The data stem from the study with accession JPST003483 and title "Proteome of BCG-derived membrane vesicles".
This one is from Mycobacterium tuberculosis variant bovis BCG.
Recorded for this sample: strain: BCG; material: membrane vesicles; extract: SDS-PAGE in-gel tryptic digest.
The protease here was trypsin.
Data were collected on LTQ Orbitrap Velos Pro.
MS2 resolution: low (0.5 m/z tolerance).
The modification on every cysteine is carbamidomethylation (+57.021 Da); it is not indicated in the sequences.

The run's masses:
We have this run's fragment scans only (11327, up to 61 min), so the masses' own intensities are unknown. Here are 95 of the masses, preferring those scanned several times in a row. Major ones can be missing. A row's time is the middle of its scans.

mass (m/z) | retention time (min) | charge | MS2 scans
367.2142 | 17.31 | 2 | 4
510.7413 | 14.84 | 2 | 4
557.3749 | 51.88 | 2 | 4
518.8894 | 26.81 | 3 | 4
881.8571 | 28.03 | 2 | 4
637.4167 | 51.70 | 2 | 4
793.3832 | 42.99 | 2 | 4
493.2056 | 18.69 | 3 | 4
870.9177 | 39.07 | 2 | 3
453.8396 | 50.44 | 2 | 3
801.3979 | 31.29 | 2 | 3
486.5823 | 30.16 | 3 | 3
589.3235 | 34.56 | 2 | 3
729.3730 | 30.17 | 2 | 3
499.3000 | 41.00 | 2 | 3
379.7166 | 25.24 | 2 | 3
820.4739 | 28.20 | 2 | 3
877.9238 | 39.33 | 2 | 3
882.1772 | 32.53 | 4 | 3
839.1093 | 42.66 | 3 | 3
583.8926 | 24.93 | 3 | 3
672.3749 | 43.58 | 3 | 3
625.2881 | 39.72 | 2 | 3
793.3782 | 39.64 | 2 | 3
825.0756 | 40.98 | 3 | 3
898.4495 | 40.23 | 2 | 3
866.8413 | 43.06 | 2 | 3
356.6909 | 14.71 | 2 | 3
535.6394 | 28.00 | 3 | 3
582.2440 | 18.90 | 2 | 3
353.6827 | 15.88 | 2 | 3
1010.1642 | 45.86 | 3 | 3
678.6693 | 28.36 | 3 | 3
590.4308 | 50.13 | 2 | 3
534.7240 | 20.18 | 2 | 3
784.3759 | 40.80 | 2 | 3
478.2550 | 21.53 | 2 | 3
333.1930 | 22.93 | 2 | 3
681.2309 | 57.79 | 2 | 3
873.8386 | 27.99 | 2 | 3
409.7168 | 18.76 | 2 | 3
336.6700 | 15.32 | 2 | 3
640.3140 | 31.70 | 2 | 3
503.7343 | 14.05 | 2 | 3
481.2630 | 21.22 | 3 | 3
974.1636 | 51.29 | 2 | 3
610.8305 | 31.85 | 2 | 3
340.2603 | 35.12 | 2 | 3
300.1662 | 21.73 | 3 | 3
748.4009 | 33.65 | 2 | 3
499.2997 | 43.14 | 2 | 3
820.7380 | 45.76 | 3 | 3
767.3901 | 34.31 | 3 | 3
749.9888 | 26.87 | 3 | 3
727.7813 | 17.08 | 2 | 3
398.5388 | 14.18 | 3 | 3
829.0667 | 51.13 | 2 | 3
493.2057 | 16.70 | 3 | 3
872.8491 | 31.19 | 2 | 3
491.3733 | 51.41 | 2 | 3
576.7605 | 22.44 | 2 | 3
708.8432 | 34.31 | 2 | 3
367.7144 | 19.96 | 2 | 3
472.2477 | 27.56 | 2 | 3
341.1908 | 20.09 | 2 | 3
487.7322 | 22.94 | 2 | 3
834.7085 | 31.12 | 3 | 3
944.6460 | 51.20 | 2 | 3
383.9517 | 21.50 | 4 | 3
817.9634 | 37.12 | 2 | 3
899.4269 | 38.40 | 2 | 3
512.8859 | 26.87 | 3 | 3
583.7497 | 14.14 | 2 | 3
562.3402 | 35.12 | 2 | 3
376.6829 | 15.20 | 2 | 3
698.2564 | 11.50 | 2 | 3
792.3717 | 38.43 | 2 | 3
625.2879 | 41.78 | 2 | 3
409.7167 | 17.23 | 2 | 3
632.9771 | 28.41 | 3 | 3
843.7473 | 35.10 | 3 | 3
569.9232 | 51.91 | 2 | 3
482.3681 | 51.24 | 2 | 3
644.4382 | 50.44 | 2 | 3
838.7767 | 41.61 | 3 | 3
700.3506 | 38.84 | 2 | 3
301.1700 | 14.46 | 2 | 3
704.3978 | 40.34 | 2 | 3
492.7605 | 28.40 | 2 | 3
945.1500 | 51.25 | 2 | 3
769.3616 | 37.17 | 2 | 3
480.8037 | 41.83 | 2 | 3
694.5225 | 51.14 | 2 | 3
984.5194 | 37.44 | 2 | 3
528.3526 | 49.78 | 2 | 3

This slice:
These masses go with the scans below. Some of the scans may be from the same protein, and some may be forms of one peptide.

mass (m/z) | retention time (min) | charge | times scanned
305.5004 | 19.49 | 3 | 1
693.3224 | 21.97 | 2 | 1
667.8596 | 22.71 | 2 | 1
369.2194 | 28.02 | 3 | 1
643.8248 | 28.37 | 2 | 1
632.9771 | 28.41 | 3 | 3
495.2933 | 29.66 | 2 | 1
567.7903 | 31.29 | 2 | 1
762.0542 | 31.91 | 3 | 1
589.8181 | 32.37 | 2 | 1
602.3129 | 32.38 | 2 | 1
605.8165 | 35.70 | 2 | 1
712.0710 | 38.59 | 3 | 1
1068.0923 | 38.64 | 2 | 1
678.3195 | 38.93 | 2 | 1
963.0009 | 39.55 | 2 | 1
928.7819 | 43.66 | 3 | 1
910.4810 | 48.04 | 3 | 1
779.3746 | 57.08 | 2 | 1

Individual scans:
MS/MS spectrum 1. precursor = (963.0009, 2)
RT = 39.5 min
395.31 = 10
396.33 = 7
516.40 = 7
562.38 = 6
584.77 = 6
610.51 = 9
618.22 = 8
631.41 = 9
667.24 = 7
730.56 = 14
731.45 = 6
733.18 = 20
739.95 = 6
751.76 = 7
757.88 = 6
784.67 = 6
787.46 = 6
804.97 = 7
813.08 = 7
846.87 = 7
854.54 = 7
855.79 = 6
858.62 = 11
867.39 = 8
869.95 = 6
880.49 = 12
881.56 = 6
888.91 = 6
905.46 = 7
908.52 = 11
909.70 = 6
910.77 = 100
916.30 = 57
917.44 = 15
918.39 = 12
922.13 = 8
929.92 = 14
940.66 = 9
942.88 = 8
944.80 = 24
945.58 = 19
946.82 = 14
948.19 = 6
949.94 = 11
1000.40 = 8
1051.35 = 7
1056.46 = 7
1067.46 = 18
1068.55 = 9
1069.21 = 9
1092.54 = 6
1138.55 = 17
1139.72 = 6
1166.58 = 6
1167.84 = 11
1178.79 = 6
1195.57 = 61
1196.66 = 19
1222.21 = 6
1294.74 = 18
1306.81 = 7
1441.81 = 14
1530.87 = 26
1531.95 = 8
Sequence: ADIALFVGADTDELVFTK
Confidence in the match: 90%
Could also be: none
Source protein: Probable cysteine desulfurase (csd, P9WQ69)
Peaks accounted for:
395.31 y3
1067.46 y9
1138.55 y10
1195.57 y11
1294.74 y12
1441.81 y13
869.95 y16 2+
631.41 b6
730.56 b7
787.46 b8
858.62 b9
1530.87 b15
731.45 b7 M+1
1068.55 y9 M+1
1139.72 y10 M+1
1196.66 y11 M+1
1531.95 b15 M+1

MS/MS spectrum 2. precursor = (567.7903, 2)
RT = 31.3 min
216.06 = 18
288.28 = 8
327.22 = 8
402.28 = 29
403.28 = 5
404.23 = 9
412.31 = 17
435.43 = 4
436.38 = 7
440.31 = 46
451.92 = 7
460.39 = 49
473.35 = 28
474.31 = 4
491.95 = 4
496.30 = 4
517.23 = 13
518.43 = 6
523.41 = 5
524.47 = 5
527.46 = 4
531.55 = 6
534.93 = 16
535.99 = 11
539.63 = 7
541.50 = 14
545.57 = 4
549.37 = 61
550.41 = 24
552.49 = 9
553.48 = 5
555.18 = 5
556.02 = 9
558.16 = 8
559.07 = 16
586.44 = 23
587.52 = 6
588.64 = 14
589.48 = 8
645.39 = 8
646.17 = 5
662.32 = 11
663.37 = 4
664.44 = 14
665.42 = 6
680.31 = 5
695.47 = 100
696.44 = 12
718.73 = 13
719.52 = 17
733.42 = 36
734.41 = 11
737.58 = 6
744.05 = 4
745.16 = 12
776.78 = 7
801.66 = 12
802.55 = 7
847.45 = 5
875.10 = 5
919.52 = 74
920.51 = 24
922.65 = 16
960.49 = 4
Sequence: SQWM[+15.9949]LANLR
Confidence in the match: 99%
Could also be: none
Source protein: carbonic anhydrase (DSJ38_13015, A0AB73YL74)
Peaks accounted for:
288.28 y2
473.35 y4
586.44 y5
733.42 y6
919.52 y7
460.39 y7 2+
216.06 b2
549.37 b4
662.32 b5
847.45 b7
960.49 b8
645.39 b5-NH3
402.28 b3 or y3
559.07 parent-H2O 2+
474.31 y4 M+1
550.41 b4 M+1
587.52 y5 M+1
663.37 b5 M+1
734.41 y6 M+1
920.51 y7 M+1

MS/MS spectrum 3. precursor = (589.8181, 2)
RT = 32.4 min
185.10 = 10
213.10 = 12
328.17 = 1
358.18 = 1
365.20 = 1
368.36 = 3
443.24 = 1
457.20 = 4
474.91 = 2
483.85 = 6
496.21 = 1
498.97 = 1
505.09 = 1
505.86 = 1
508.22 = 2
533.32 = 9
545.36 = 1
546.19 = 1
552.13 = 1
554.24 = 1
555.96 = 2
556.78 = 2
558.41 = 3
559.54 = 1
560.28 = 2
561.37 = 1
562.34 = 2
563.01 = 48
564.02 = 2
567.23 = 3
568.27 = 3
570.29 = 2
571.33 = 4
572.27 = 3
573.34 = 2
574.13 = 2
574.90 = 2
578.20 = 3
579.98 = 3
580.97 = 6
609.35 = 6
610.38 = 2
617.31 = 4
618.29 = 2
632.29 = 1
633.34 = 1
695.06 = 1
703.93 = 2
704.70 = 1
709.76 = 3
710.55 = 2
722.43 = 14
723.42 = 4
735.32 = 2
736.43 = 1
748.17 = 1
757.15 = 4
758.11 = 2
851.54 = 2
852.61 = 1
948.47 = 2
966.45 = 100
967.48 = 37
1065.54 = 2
Sequence: unknown

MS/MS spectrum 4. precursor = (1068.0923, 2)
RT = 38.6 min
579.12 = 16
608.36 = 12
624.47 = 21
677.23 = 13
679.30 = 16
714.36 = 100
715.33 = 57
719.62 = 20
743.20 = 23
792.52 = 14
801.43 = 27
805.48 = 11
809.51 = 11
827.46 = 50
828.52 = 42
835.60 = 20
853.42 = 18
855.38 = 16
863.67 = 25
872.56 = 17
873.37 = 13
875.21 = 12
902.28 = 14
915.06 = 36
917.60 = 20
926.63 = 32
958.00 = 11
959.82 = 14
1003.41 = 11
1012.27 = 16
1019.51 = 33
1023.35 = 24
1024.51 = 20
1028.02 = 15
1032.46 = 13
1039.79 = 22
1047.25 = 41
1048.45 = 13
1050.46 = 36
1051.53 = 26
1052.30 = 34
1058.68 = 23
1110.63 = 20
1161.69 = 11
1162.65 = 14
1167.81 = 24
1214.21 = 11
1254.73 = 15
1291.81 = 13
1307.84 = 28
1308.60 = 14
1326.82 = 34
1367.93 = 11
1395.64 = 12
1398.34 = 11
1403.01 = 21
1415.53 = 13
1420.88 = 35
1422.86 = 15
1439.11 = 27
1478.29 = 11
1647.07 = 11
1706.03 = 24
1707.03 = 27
Sequence: QTAQPLGIASGALVIPELAER via the M+1 peak
Confidence in the match: 99%
Could also be: none
Source protein: Uncharacterized MFS-type transporter Rv2994 (Rv2994, P9WJW7) (or a close relative)
Peaks accounted for:
714.36 y6
827.46 y7
926.63 y8
1039.79 y9
1110.63 y10
1167.81 y11
1254.73 y12
1706.03 y17
917.60 y18 2+
809.51 b8
1307.84 b14
1420.88 b15
1647.07 b17
792.52 b8-NH3
1058.68 parent-H2O 2+
715.33 y6 M+1
1707.03 y17 M+1

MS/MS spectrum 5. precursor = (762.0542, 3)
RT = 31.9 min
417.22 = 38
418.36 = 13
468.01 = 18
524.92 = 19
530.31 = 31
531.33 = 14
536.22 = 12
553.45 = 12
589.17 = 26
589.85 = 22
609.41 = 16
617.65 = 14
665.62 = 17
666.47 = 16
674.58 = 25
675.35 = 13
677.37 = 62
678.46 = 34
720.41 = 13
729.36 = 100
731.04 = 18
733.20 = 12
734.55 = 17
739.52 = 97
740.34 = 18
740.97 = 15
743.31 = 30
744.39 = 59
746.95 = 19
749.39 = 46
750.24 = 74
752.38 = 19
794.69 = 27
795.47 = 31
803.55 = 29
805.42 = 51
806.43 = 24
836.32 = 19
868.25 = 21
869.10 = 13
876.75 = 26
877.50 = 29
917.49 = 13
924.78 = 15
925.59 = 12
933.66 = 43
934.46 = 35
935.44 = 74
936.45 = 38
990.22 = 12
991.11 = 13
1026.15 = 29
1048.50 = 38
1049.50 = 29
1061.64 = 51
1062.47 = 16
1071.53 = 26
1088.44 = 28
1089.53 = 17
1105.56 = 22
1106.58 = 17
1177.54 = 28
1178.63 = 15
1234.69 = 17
Sequence: unidentified

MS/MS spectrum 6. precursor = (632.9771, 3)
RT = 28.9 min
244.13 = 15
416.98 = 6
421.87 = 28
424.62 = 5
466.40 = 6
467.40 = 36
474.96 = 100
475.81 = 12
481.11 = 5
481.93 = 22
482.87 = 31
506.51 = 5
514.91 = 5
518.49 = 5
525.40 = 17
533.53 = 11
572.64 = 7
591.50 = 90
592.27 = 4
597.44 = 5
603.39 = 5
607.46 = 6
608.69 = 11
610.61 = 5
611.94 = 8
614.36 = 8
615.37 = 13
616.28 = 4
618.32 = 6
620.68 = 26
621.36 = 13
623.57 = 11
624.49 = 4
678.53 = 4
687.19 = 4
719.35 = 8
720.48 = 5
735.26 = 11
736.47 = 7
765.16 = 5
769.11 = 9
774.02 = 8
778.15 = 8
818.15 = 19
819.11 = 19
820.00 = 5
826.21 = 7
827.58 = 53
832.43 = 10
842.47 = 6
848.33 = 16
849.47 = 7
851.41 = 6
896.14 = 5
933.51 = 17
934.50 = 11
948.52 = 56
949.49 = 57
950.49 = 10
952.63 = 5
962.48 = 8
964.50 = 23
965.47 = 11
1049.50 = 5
Sequence: none found

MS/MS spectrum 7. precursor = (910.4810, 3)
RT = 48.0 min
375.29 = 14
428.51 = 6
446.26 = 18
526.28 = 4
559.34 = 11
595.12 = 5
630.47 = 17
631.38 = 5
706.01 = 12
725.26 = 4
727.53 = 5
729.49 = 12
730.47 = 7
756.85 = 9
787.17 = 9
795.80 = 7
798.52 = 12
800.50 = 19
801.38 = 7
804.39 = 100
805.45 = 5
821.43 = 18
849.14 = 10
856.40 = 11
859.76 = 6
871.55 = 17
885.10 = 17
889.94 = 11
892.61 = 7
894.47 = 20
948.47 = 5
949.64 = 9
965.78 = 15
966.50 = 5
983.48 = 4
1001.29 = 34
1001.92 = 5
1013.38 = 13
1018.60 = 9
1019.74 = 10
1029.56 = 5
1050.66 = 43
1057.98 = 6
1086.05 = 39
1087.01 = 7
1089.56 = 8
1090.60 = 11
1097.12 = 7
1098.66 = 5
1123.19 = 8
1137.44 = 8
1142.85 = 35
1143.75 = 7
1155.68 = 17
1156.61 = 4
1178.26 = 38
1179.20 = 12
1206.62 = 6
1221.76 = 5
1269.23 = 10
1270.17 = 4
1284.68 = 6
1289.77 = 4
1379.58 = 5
Sequence: EGISVDQLDVVEINEAFAAVALASIR
Confidence in the match: 90%
Could also be: none
Source protein: Probable acetyl-CoA acetyltransferase (fadA4, P9WG69)
Peaks accounted for:
375.29 y3
446.26 y4
559.34 y5
630.47 y6
729.49 y7
800.50 y8
871.55 y9
1018.60 y10
1089.56 y11
1155.68 b11
1284.68 b12
756.85 b14 2+
856.40 b16 2+
965.78 b18 2+
1050.66 b20 2+
1086.05 b21 2+
1142.85 b22 2+
1178.26 b23 2+
1221.76 b24 2+
1206.62 y23-H2O 2+
1269.23 b25-H2O 2+
1001.29 y19 2+ or b19 2+
631.38 y6 M+1
730.47 y7 M+1
801.38 y8 M+1
1156.61 b11 M+1

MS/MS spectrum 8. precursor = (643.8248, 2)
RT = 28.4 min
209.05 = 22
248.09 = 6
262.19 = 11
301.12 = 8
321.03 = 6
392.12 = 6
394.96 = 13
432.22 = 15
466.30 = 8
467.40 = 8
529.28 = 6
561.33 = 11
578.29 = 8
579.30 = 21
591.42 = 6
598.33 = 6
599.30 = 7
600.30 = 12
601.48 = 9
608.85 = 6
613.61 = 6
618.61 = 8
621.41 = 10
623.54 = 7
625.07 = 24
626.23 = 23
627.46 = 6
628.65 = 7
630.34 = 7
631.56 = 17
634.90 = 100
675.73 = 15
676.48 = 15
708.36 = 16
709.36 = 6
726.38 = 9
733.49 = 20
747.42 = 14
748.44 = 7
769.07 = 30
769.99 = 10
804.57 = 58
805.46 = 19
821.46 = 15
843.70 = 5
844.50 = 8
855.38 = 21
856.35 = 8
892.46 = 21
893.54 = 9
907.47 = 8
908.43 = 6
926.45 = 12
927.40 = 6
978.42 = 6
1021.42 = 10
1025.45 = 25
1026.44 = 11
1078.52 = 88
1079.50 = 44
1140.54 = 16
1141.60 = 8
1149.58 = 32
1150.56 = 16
Sequence: HAGEALFEAVDK
Confidence in the match: 99%
Could also be: none
Source protein: Alpha/beta-hydrolase family protein (A4S10_01139, A0A045IP38)
Peaks accounted for:
262.19 y2
432.22 y4
561.33 y5
708.36 y6
821.46 y7
892.46 y8
1021.42 y9
1078.52 y10
1149.58 y11
209.05 b2
466.30 b5
579.30 b6
726.38 b7
855.38 b8
926.45 b9
1025.45 b10
1140.54 b11
248.09 b3-H2O
634.90 parent-H2O 2+
856.35 b8 M+1
893.54 y8 M+1
927.40 b9 M+1
1026.44 b10 M+1
1079.50 y10 M+1
1141.60 b11 M+1
1150.56 y11 M+1

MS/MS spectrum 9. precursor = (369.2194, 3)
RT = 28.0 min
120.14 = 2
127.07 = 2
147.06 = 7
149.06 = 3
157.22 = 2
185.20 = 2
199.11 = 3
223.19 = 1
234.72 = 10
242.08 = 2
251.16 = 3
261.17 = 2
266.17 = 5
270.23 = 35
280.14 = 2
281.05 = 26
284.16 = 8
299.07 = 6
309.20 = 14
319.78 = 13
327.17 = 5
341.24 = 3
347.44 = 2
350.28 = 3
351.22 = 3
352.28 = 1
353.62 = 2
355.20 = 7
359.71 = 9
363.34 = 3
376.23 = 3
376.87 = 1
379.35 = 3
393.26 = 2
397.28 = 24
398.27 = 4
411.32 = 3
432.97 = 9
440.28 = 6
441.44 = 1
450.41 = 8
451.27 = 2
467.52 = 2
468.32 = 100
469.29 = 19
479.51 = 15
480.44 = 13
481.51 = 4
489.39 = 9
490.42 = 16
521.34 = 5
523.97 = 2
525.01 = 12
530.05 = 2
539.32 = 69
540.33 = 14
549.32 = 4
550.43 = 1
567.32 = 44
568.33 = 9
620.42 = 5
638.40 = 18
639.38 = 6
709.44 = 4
Sequence: not identified

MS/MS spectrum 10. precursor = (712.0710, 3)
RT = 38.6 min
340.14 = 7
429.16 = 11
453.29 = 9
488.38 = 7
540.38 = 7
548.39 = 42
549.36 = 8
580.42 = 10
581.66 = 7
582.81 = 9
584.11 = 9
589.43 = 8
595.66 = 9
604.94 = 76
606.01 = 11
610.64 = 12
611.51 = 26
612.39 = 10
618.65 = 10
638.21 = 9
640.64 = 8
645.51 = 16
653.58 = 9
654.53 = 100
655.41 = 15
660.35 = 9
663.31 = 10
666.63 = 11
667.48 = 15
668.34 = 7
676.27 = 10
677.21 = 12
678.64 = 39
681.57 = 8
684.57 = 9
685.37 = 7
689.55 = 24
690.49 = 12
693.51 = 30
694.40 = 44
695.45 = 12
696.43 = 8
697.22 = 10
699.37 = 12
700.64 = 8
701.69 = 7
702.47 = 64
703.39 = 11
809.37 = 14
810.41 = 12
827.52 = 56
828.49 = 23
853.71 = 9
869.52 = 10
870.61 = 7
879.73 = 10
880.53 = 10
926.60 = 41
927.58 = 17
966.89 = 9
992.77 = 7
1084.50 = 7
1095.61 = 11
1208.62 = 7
Sequence: QTAQPLGIASGALVIPELAER
Confidence in the match: 90%
Could also be: none
Source protein: Uncharacterized MFS-type transporter Rv2994 (Rv2994, P9WJW7) (or a close relative)
Peaks accounted for:
488.38 y4
827.52 y7
926.60 y8
663.31 y13 2+
853.71 y17 2+
429.16 b4
1095.61 b12
548.39 b12 2+
1208.62 b13
604.94 b13 2+
654.53 b14 2+
645.51 b14-H2O 2+
809.37 b8 or y7-H2O
828.49 y7 M+1
927.58 y8 M+1

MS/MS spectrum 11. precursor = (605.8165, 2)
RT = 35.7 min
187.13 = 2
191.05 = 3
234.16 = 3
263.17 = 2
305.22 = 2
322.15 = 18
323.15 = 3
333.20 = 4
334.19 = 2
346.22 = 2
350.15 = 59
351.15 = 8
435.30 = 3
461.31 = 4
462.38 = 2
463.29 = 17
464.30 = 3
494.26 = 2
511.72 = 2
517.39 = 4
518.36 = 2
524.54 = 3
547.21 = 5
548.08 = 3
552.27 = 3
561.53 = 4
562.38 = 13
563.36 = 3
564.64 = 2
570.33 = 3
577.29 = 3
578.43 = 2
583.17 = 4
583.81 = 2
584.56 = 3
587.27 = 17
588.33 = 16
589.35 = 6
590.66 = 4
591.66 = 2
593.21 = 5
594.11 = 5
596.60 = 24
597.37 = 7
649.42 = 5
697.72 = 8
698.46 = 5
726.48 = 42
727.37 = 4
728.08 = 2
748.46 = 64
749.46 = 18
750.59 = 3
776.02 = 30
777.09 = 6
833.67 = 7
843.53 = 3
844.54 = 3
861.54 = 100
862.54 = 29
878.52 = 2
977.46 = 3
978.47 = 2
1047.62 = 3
Sequence: YWIWTQVSK
Confidence in the match: 99%
Could also be: none
Source protein: Succinate dehydrogenase (A4S10_00270, A0A045J1Q1)
Peaks accounted for:
234.16 y2
461.31 y4
562.38 y5
748.46 y6
861.54 y7
350.15 b2
463.29 b3
649.42 b4
878.52 b6
977.46 b7
843.53 y7-H2O
844.54 y7-NH3
322.15 a2
435.30 a3
596.60 parent-H2O 2+
351.15 b2 M+1
464.30 b3 M+1
563.36 y5 M+1
749.46 y6 M+1
862.54 y7 M+1
978.47 b7 M+1

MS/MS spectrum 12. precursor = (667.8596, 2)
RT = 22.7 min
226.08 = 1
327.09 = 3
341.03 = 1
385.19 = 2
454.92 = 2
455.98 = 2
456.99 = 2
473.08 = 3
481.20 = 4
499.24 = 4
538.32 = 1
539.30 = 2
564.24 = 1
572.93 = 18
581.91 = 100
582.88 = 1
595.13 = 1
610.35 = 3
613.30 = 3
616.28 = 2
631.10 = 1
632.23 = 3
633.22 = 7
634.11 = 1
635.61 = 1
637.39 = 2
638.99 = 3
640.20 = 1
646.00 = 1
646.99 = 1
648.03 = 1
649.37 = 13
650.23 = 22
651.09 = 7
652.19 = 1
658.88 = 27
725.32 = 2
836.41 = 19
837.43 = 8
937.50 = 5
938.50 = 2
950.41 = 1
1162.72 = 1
Sequence: ATPQTPEPQPIR
Confidence in the match: 99%
Could also be: none
Source protein: Alpha/beta-hydrolase family protein (A4S10_01139, A0A045IP38)
Peaks accounted for:
385.19 y3
610.35 y5
836.41 y7
937.50 y8
581.91 y10 2+
632.23 y11 2+
499.24 b5
725.32 b7
950.41 b9
572.93 y10-H2O 2+
481.20 b5-H2O
658.88 parent-H2O 2+
837.43 y7 M+1
938.50 y8 M+1

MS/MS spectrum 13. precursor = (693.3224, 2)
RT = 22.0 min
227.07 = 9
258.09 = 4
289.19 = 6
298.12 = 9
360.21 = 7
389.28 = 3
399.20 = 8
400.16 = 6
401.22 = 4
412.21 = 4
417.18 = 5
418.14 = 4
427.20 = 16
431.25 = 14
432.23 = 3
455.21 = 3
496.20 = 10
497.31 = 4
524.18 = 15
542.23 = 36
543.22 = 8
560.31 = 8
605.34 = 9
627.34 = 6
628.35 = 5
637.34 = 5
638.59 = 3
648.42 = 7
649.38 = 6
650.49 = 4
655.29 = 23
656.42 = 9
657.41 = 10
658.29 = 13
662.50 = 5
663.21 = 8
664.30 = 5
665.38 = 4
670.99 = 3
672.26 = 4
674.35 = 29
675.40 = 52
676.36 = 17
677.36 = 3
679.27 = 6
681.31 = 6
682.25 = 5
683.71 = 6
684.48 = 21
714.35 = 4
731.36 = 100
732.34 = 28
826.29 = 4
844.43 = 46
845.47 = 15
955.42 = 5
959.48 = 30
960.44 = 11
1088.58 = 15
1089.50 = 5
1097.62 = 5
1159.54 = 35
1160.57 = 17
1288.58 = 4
Sequence: PEAEDIGNEAAGGR
Confidence in the match: 99%
Could also be: none
Source protein: Transmembrane protein (clcA, A0A654ZVM0)
Peaks accounted for:
289.19 y3
360.21 y4
431.25 y5
560.31 y6
674.35 y7
731.36 y8
844.43 y9
959.48 y10
1088.58 y11
1159.54 y12
1288.58 y13
227.07 b2
298.12 b3
427.20 b4
542.23 b5
655.29 b6
826.29 b8
955.42 b9
1097.62 b11
657.41 y7-NH3
714.35 y8-NH3
524.18 b5-H2O
637.34 b6-H2O
399.20 a4
627.34 a6
684.48 parent-H2O 2+
432.23 y5 M+1
656.42 b6 M+1
732.34 y8 M+1
845.47 y9 M+1
960.44 y10 M+1
1089.50 y11 M+1
1160.57 y12 M+1

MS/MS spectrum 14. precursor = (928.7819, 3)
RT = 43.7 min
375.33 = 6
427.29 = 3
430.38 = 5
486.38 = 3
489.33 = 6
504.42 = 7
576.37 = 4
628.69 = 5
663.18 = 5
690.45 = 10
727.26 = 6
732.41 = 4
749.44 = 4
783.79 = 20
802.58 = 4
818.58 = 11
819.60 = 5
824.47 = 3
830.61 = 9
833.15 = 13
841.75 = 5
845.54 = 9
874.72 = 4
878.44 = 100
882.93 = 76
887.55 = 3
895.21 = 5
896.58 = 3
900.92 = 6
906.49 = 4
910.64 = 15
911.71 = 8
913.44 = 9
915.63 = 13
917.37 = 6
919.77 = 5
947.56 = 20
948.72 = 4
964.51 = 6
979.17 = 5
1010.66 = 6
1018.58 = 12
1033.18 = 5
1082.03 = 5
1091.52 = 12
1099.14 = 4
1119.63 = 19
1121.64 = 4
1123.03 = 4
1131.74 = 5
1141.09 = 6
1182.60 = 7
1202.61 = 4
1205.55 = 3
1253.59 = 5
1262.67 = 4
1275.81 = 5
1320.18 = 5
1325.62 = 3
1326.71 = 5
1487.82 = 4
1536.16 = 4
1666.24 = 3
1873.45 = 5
Sequence: ATEYNN[+0.9840]AAEAFAAQLVTAEQSVEDLK
Confidence in the match: 30%
Could also be: ATEYN[+0.9840]NAAEAFAAQLVTAEQSVEDLK, probability 25%; ATEYNNAAEAFAAQ[+0.9840]LVTAEQSVEDLK, probability 25%
The doubt is over which residue is modified.
Source protein: PspA protein (pspA, P9WHP5), if the peptide is right
Peaks accounted for (top candidate):
375.33 y3
504.42 y4
690.45 y6
818.58 y7
947.56 y8
1018.58 y9
1119.63 y10
1010.66 y19 2+
1325.62 b13
783.79 b15 2+
1091.52 b21 2+
1141.09 b22 2+
1205.55 b23 2+
486.38 y4-H2O
824.47 b16-H2O 2+
910.64 y17 2+ or b18-H2O 2+
819.60 y7 M+1
948.72 y8 M+1

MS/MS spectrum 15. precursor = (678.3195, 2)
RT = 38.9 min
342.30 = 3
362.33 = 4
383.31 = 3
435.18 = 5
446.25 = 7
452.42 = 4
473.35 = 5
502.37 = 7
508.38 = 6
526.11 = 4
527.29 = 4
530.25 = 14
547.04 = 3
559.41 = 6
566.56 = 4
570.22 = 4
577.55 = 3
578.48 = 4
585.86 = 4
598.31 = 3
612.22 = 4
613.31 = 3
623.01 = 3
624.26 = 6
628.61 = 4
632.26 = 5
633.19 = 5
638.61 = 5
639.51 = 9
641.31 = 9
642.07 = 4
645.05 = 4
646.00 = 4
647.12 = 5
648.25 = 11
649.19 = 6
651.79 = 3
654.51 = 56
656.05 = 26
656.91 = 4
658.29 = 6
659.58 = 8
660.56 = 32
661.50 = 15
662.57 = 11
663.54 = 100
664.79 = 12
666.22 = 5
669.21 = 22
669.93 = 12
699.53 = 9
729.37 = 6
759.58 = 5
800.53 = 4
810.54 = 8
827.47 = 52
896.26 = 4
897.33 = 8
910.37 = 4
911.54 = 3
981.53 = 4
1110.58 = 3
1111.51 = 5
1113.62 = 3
Sequence: SLDLDSIIAEVK with an iron(III) ion in place of three protons (+52.911 Da) (unlocalised)
Confidence in the match: 90%
Could also be: none
Source protein: Keratin, type II cytoskeletal 1 (KRT1, P04264, Homo sapiens) (or a close relative), a common contaminant
Peaks accounted for:
446.25 y4
559.41 y5
759.58 y7
981.53 b9
1110.58 b10
666.22 b6-H2O
669.21 parent-H2O 2+

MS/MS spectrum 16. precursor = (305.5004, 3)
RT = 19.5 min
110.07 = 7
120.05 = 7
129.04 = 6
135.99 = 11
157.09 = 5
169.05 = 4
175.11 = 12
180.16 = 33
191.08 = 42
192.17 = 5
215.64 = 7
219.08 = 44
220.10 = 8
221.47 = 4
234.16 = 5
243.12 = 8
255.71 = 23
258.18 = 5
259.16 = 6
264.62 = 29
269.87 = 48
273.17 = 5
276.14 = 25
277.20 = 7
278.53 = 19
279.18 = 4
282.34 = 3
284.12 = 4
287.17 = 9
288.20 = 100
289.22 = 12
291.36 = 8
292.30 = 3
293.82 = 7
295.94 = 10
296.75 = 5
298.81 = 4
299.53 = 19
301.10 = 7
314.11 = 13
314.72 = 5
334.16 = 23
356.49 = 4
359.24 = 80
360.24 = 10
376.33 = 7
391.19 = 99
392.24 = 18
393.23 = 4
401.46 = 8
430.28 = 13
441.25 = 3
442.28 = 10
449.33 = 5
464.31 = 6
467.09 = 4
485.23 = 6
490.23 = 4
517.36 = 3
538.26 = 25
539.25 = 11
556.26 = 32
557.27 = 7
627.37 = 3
Sequence: YHPSAALR
Confidence in the match: 99%
Could also be: none
Source protein: Cytochrome bc1 complex cytochrome b subunit (qcrB, P9WP37)
Peaks accounted for:
175.11 y1
288.20 y2
359.24 y3
180.16 y3 2+
430.28 y4
215.64 y4 2+
517.36 y5
259.16 y5 2+
376.33 y7 2+
301.10 b2
485.23 b4
243.12 b4 2+
556.26 b5
278.53 b5 2+
627.37 b6
314.11 b6 2+
157.09 y1-H2O
538.26 b5-H2O
269.87 b5-H2O 2+
273.17 a2
299.53 parent-H2O 3+
110.07 immonium H
135.99 immonium Y
360.24 y3 M+1
539.25 b5-H2O M+1
557.27 b5 M+1

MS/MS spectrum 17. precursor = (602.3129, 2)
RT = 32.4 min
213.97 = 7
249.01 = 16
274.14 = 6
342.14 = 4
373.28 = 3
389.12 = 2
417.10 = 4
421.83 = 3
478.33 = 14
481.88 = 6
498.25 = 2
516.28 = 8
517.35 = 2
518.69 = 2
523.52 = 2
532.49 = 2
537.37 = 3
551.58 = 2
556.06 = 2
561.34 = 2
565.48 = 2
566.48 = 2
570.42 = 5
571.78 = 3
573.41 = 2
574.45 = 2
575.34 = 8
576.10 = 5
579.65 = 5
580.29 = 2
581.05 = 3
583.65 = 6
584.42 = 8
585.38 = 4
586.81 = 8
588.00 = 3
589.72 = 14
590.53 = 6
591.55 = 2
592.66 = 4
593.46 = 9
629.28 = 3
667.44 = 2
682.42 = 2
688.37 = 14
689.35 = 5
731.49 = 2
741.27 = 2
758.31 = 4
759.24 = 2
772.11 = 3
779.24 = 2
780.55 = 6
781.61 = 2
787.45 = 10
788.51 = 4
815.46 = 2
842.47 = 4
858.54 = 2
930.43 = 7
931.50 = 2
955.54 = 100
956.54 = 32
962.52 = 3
Sequence: TM[+15.9949]PAVIWDVR
Confidence in the match: 99%
Could also be: none
Source protein: Methanethiol S-methyltransferase (mddA, O05883)
Peaks accounted for:
274.14 y2
575.34 y4
688.37 y5
787.45 y6
955.54 y8
478.33 y8 2+
249.01 b2
417.10 b4
516.28 b5
629.28 b6
815.46 b7
930.43 b8
498.25 b5-H2O
593.46 parent-H2O 2+
517.35 b5 M+1
689.35 y5 M+1
788.51 y6 M+1
931.50 b8 M+1
956.54 y8 M+1

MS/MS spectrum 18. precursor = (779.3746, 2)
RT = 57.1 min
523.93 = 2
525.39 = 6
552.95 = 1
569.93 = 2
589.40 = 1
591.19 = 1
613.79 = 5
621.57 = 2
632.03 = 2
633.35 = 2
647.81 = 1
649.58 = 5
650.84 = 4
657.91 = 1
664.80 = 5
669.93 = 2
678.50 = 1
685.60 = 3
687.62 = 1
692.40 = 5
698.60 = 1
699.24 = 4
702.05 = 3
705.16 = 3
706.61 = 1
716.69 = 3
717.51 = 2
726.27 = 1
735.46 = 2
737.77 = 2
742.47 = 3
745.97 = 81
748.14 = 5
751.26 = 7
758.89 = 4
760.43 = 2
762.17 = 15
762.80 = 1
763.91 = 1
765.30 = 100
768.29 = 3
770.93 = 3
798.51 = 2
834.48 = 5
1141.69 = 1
Sequence: no confident match

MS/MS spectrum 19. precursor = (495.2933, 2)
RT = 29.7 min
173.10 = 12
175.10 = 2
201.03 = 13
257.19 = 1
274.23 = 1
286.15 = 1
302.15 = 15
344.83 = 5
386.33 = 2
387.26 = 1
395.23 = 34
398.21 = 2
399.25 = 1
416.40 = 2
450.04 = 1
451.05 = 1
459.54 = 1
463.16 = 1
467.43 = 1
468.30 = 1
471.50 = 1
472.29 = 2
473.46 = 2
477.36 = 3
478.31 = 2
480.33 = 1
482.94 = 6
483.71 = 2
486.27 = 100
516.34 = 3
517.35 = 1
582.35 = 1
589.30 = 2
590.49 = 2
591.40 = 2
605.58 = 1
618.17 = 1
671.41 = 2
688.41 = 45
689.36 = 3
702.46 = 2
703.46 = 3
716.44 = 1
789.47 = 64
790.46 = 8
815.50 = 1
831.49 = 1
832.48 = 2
Sequence: TVTPVFAVR
Confidence in the match: 98%
Could also be: none
Source protein: Putative integral membrane protein (ERS007688_00967, A0A654TIF2)
Peaks accounted for:
591.40 y5
688.41 y6
344.83 y6 2+
789.47 y7
395.23 y7 2+
201.03 b2
302.15 b3
671.41 y6-NH3
386.33 y7-H2O 2+
173.10 a2
486.27 parent-H2O 2+
689.36 y6 M+1
790.46 y7 M+1

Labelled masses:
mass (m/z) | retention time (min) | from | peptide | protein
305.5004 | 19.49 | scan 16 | YHPSAALR | qcrB
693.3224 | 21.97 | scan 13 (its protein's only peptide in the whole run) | PEAEDIGNEAAGGR | clcA (rests on one peptide)
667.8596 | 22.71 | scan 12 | ATPQTPEPQPIR | Alpha/beta-hydrolase family protein (A0A045IP38)
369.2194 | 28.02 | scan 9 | not assigned | -
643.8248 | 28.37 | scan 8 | HAGEALFEAVDK | Alpha/beta-hydrolase family protein (A0A045IP38)
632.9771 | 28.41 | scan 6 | not assigned | -
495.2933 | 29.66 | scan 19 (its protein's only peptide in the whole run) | TVTPVFAVR | Putative integral membrane protein (A0A654TIF2) (rests on one peptide)
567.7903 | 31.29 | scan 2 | SQWM[+15.9949]LANLR | carbonic anhydrase (A0AB73YL74)
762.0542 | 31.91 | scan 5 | not assigned | -
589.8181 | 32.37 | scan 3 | not assigned | -
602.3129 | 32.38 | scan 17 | TM[+15.9949]PAVIWDVR | mddA
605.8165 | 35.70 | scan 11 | YWIWTQVSK | Succinate dehydrogenase (A0A045J1Q1)
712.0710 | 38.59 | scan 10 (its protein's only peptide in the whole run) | QTAQPLGIASGALVIPELAER | Rv2994 (or a close relative) (rests on one peptide)
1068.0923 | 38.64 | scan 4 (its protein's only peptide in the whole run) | QTAQPLGIASGALVIPELAER via the M+1 peak | Rv2994 (or a close relative) (rests on one peptide)
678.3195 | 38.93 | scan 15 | SLDLDSIIAEVK with an iron(III) ion in place of three protons (+52.911 Da) (unlocalised) | KRT1 of Homo sapiens (or a close relative), a contaminant
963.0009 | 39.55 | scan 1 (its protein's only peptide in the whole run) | ADIALFVGADTDELVFTK | csd (rests on one peptide)
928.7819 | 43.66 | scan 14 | ATEYNN[+0.9840]AAEAFAAQLVTAEQSVEDLK (only a guess) | pspA, if the peptide is right
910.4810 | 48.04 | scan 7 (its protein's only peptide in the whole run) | EGISVDQLDVVEINEAFAAVALASIR | fadA4 (rests on one peptide)
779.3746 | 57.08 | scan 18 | not assigned | -

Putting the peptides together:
- Scans 8 and 12: 2 peptides of Alpha/beta-hydrolase family protein (A4S10_01139, A0A045IP38). These scans cover residues 28-39 and 373-384 of its 587 residues.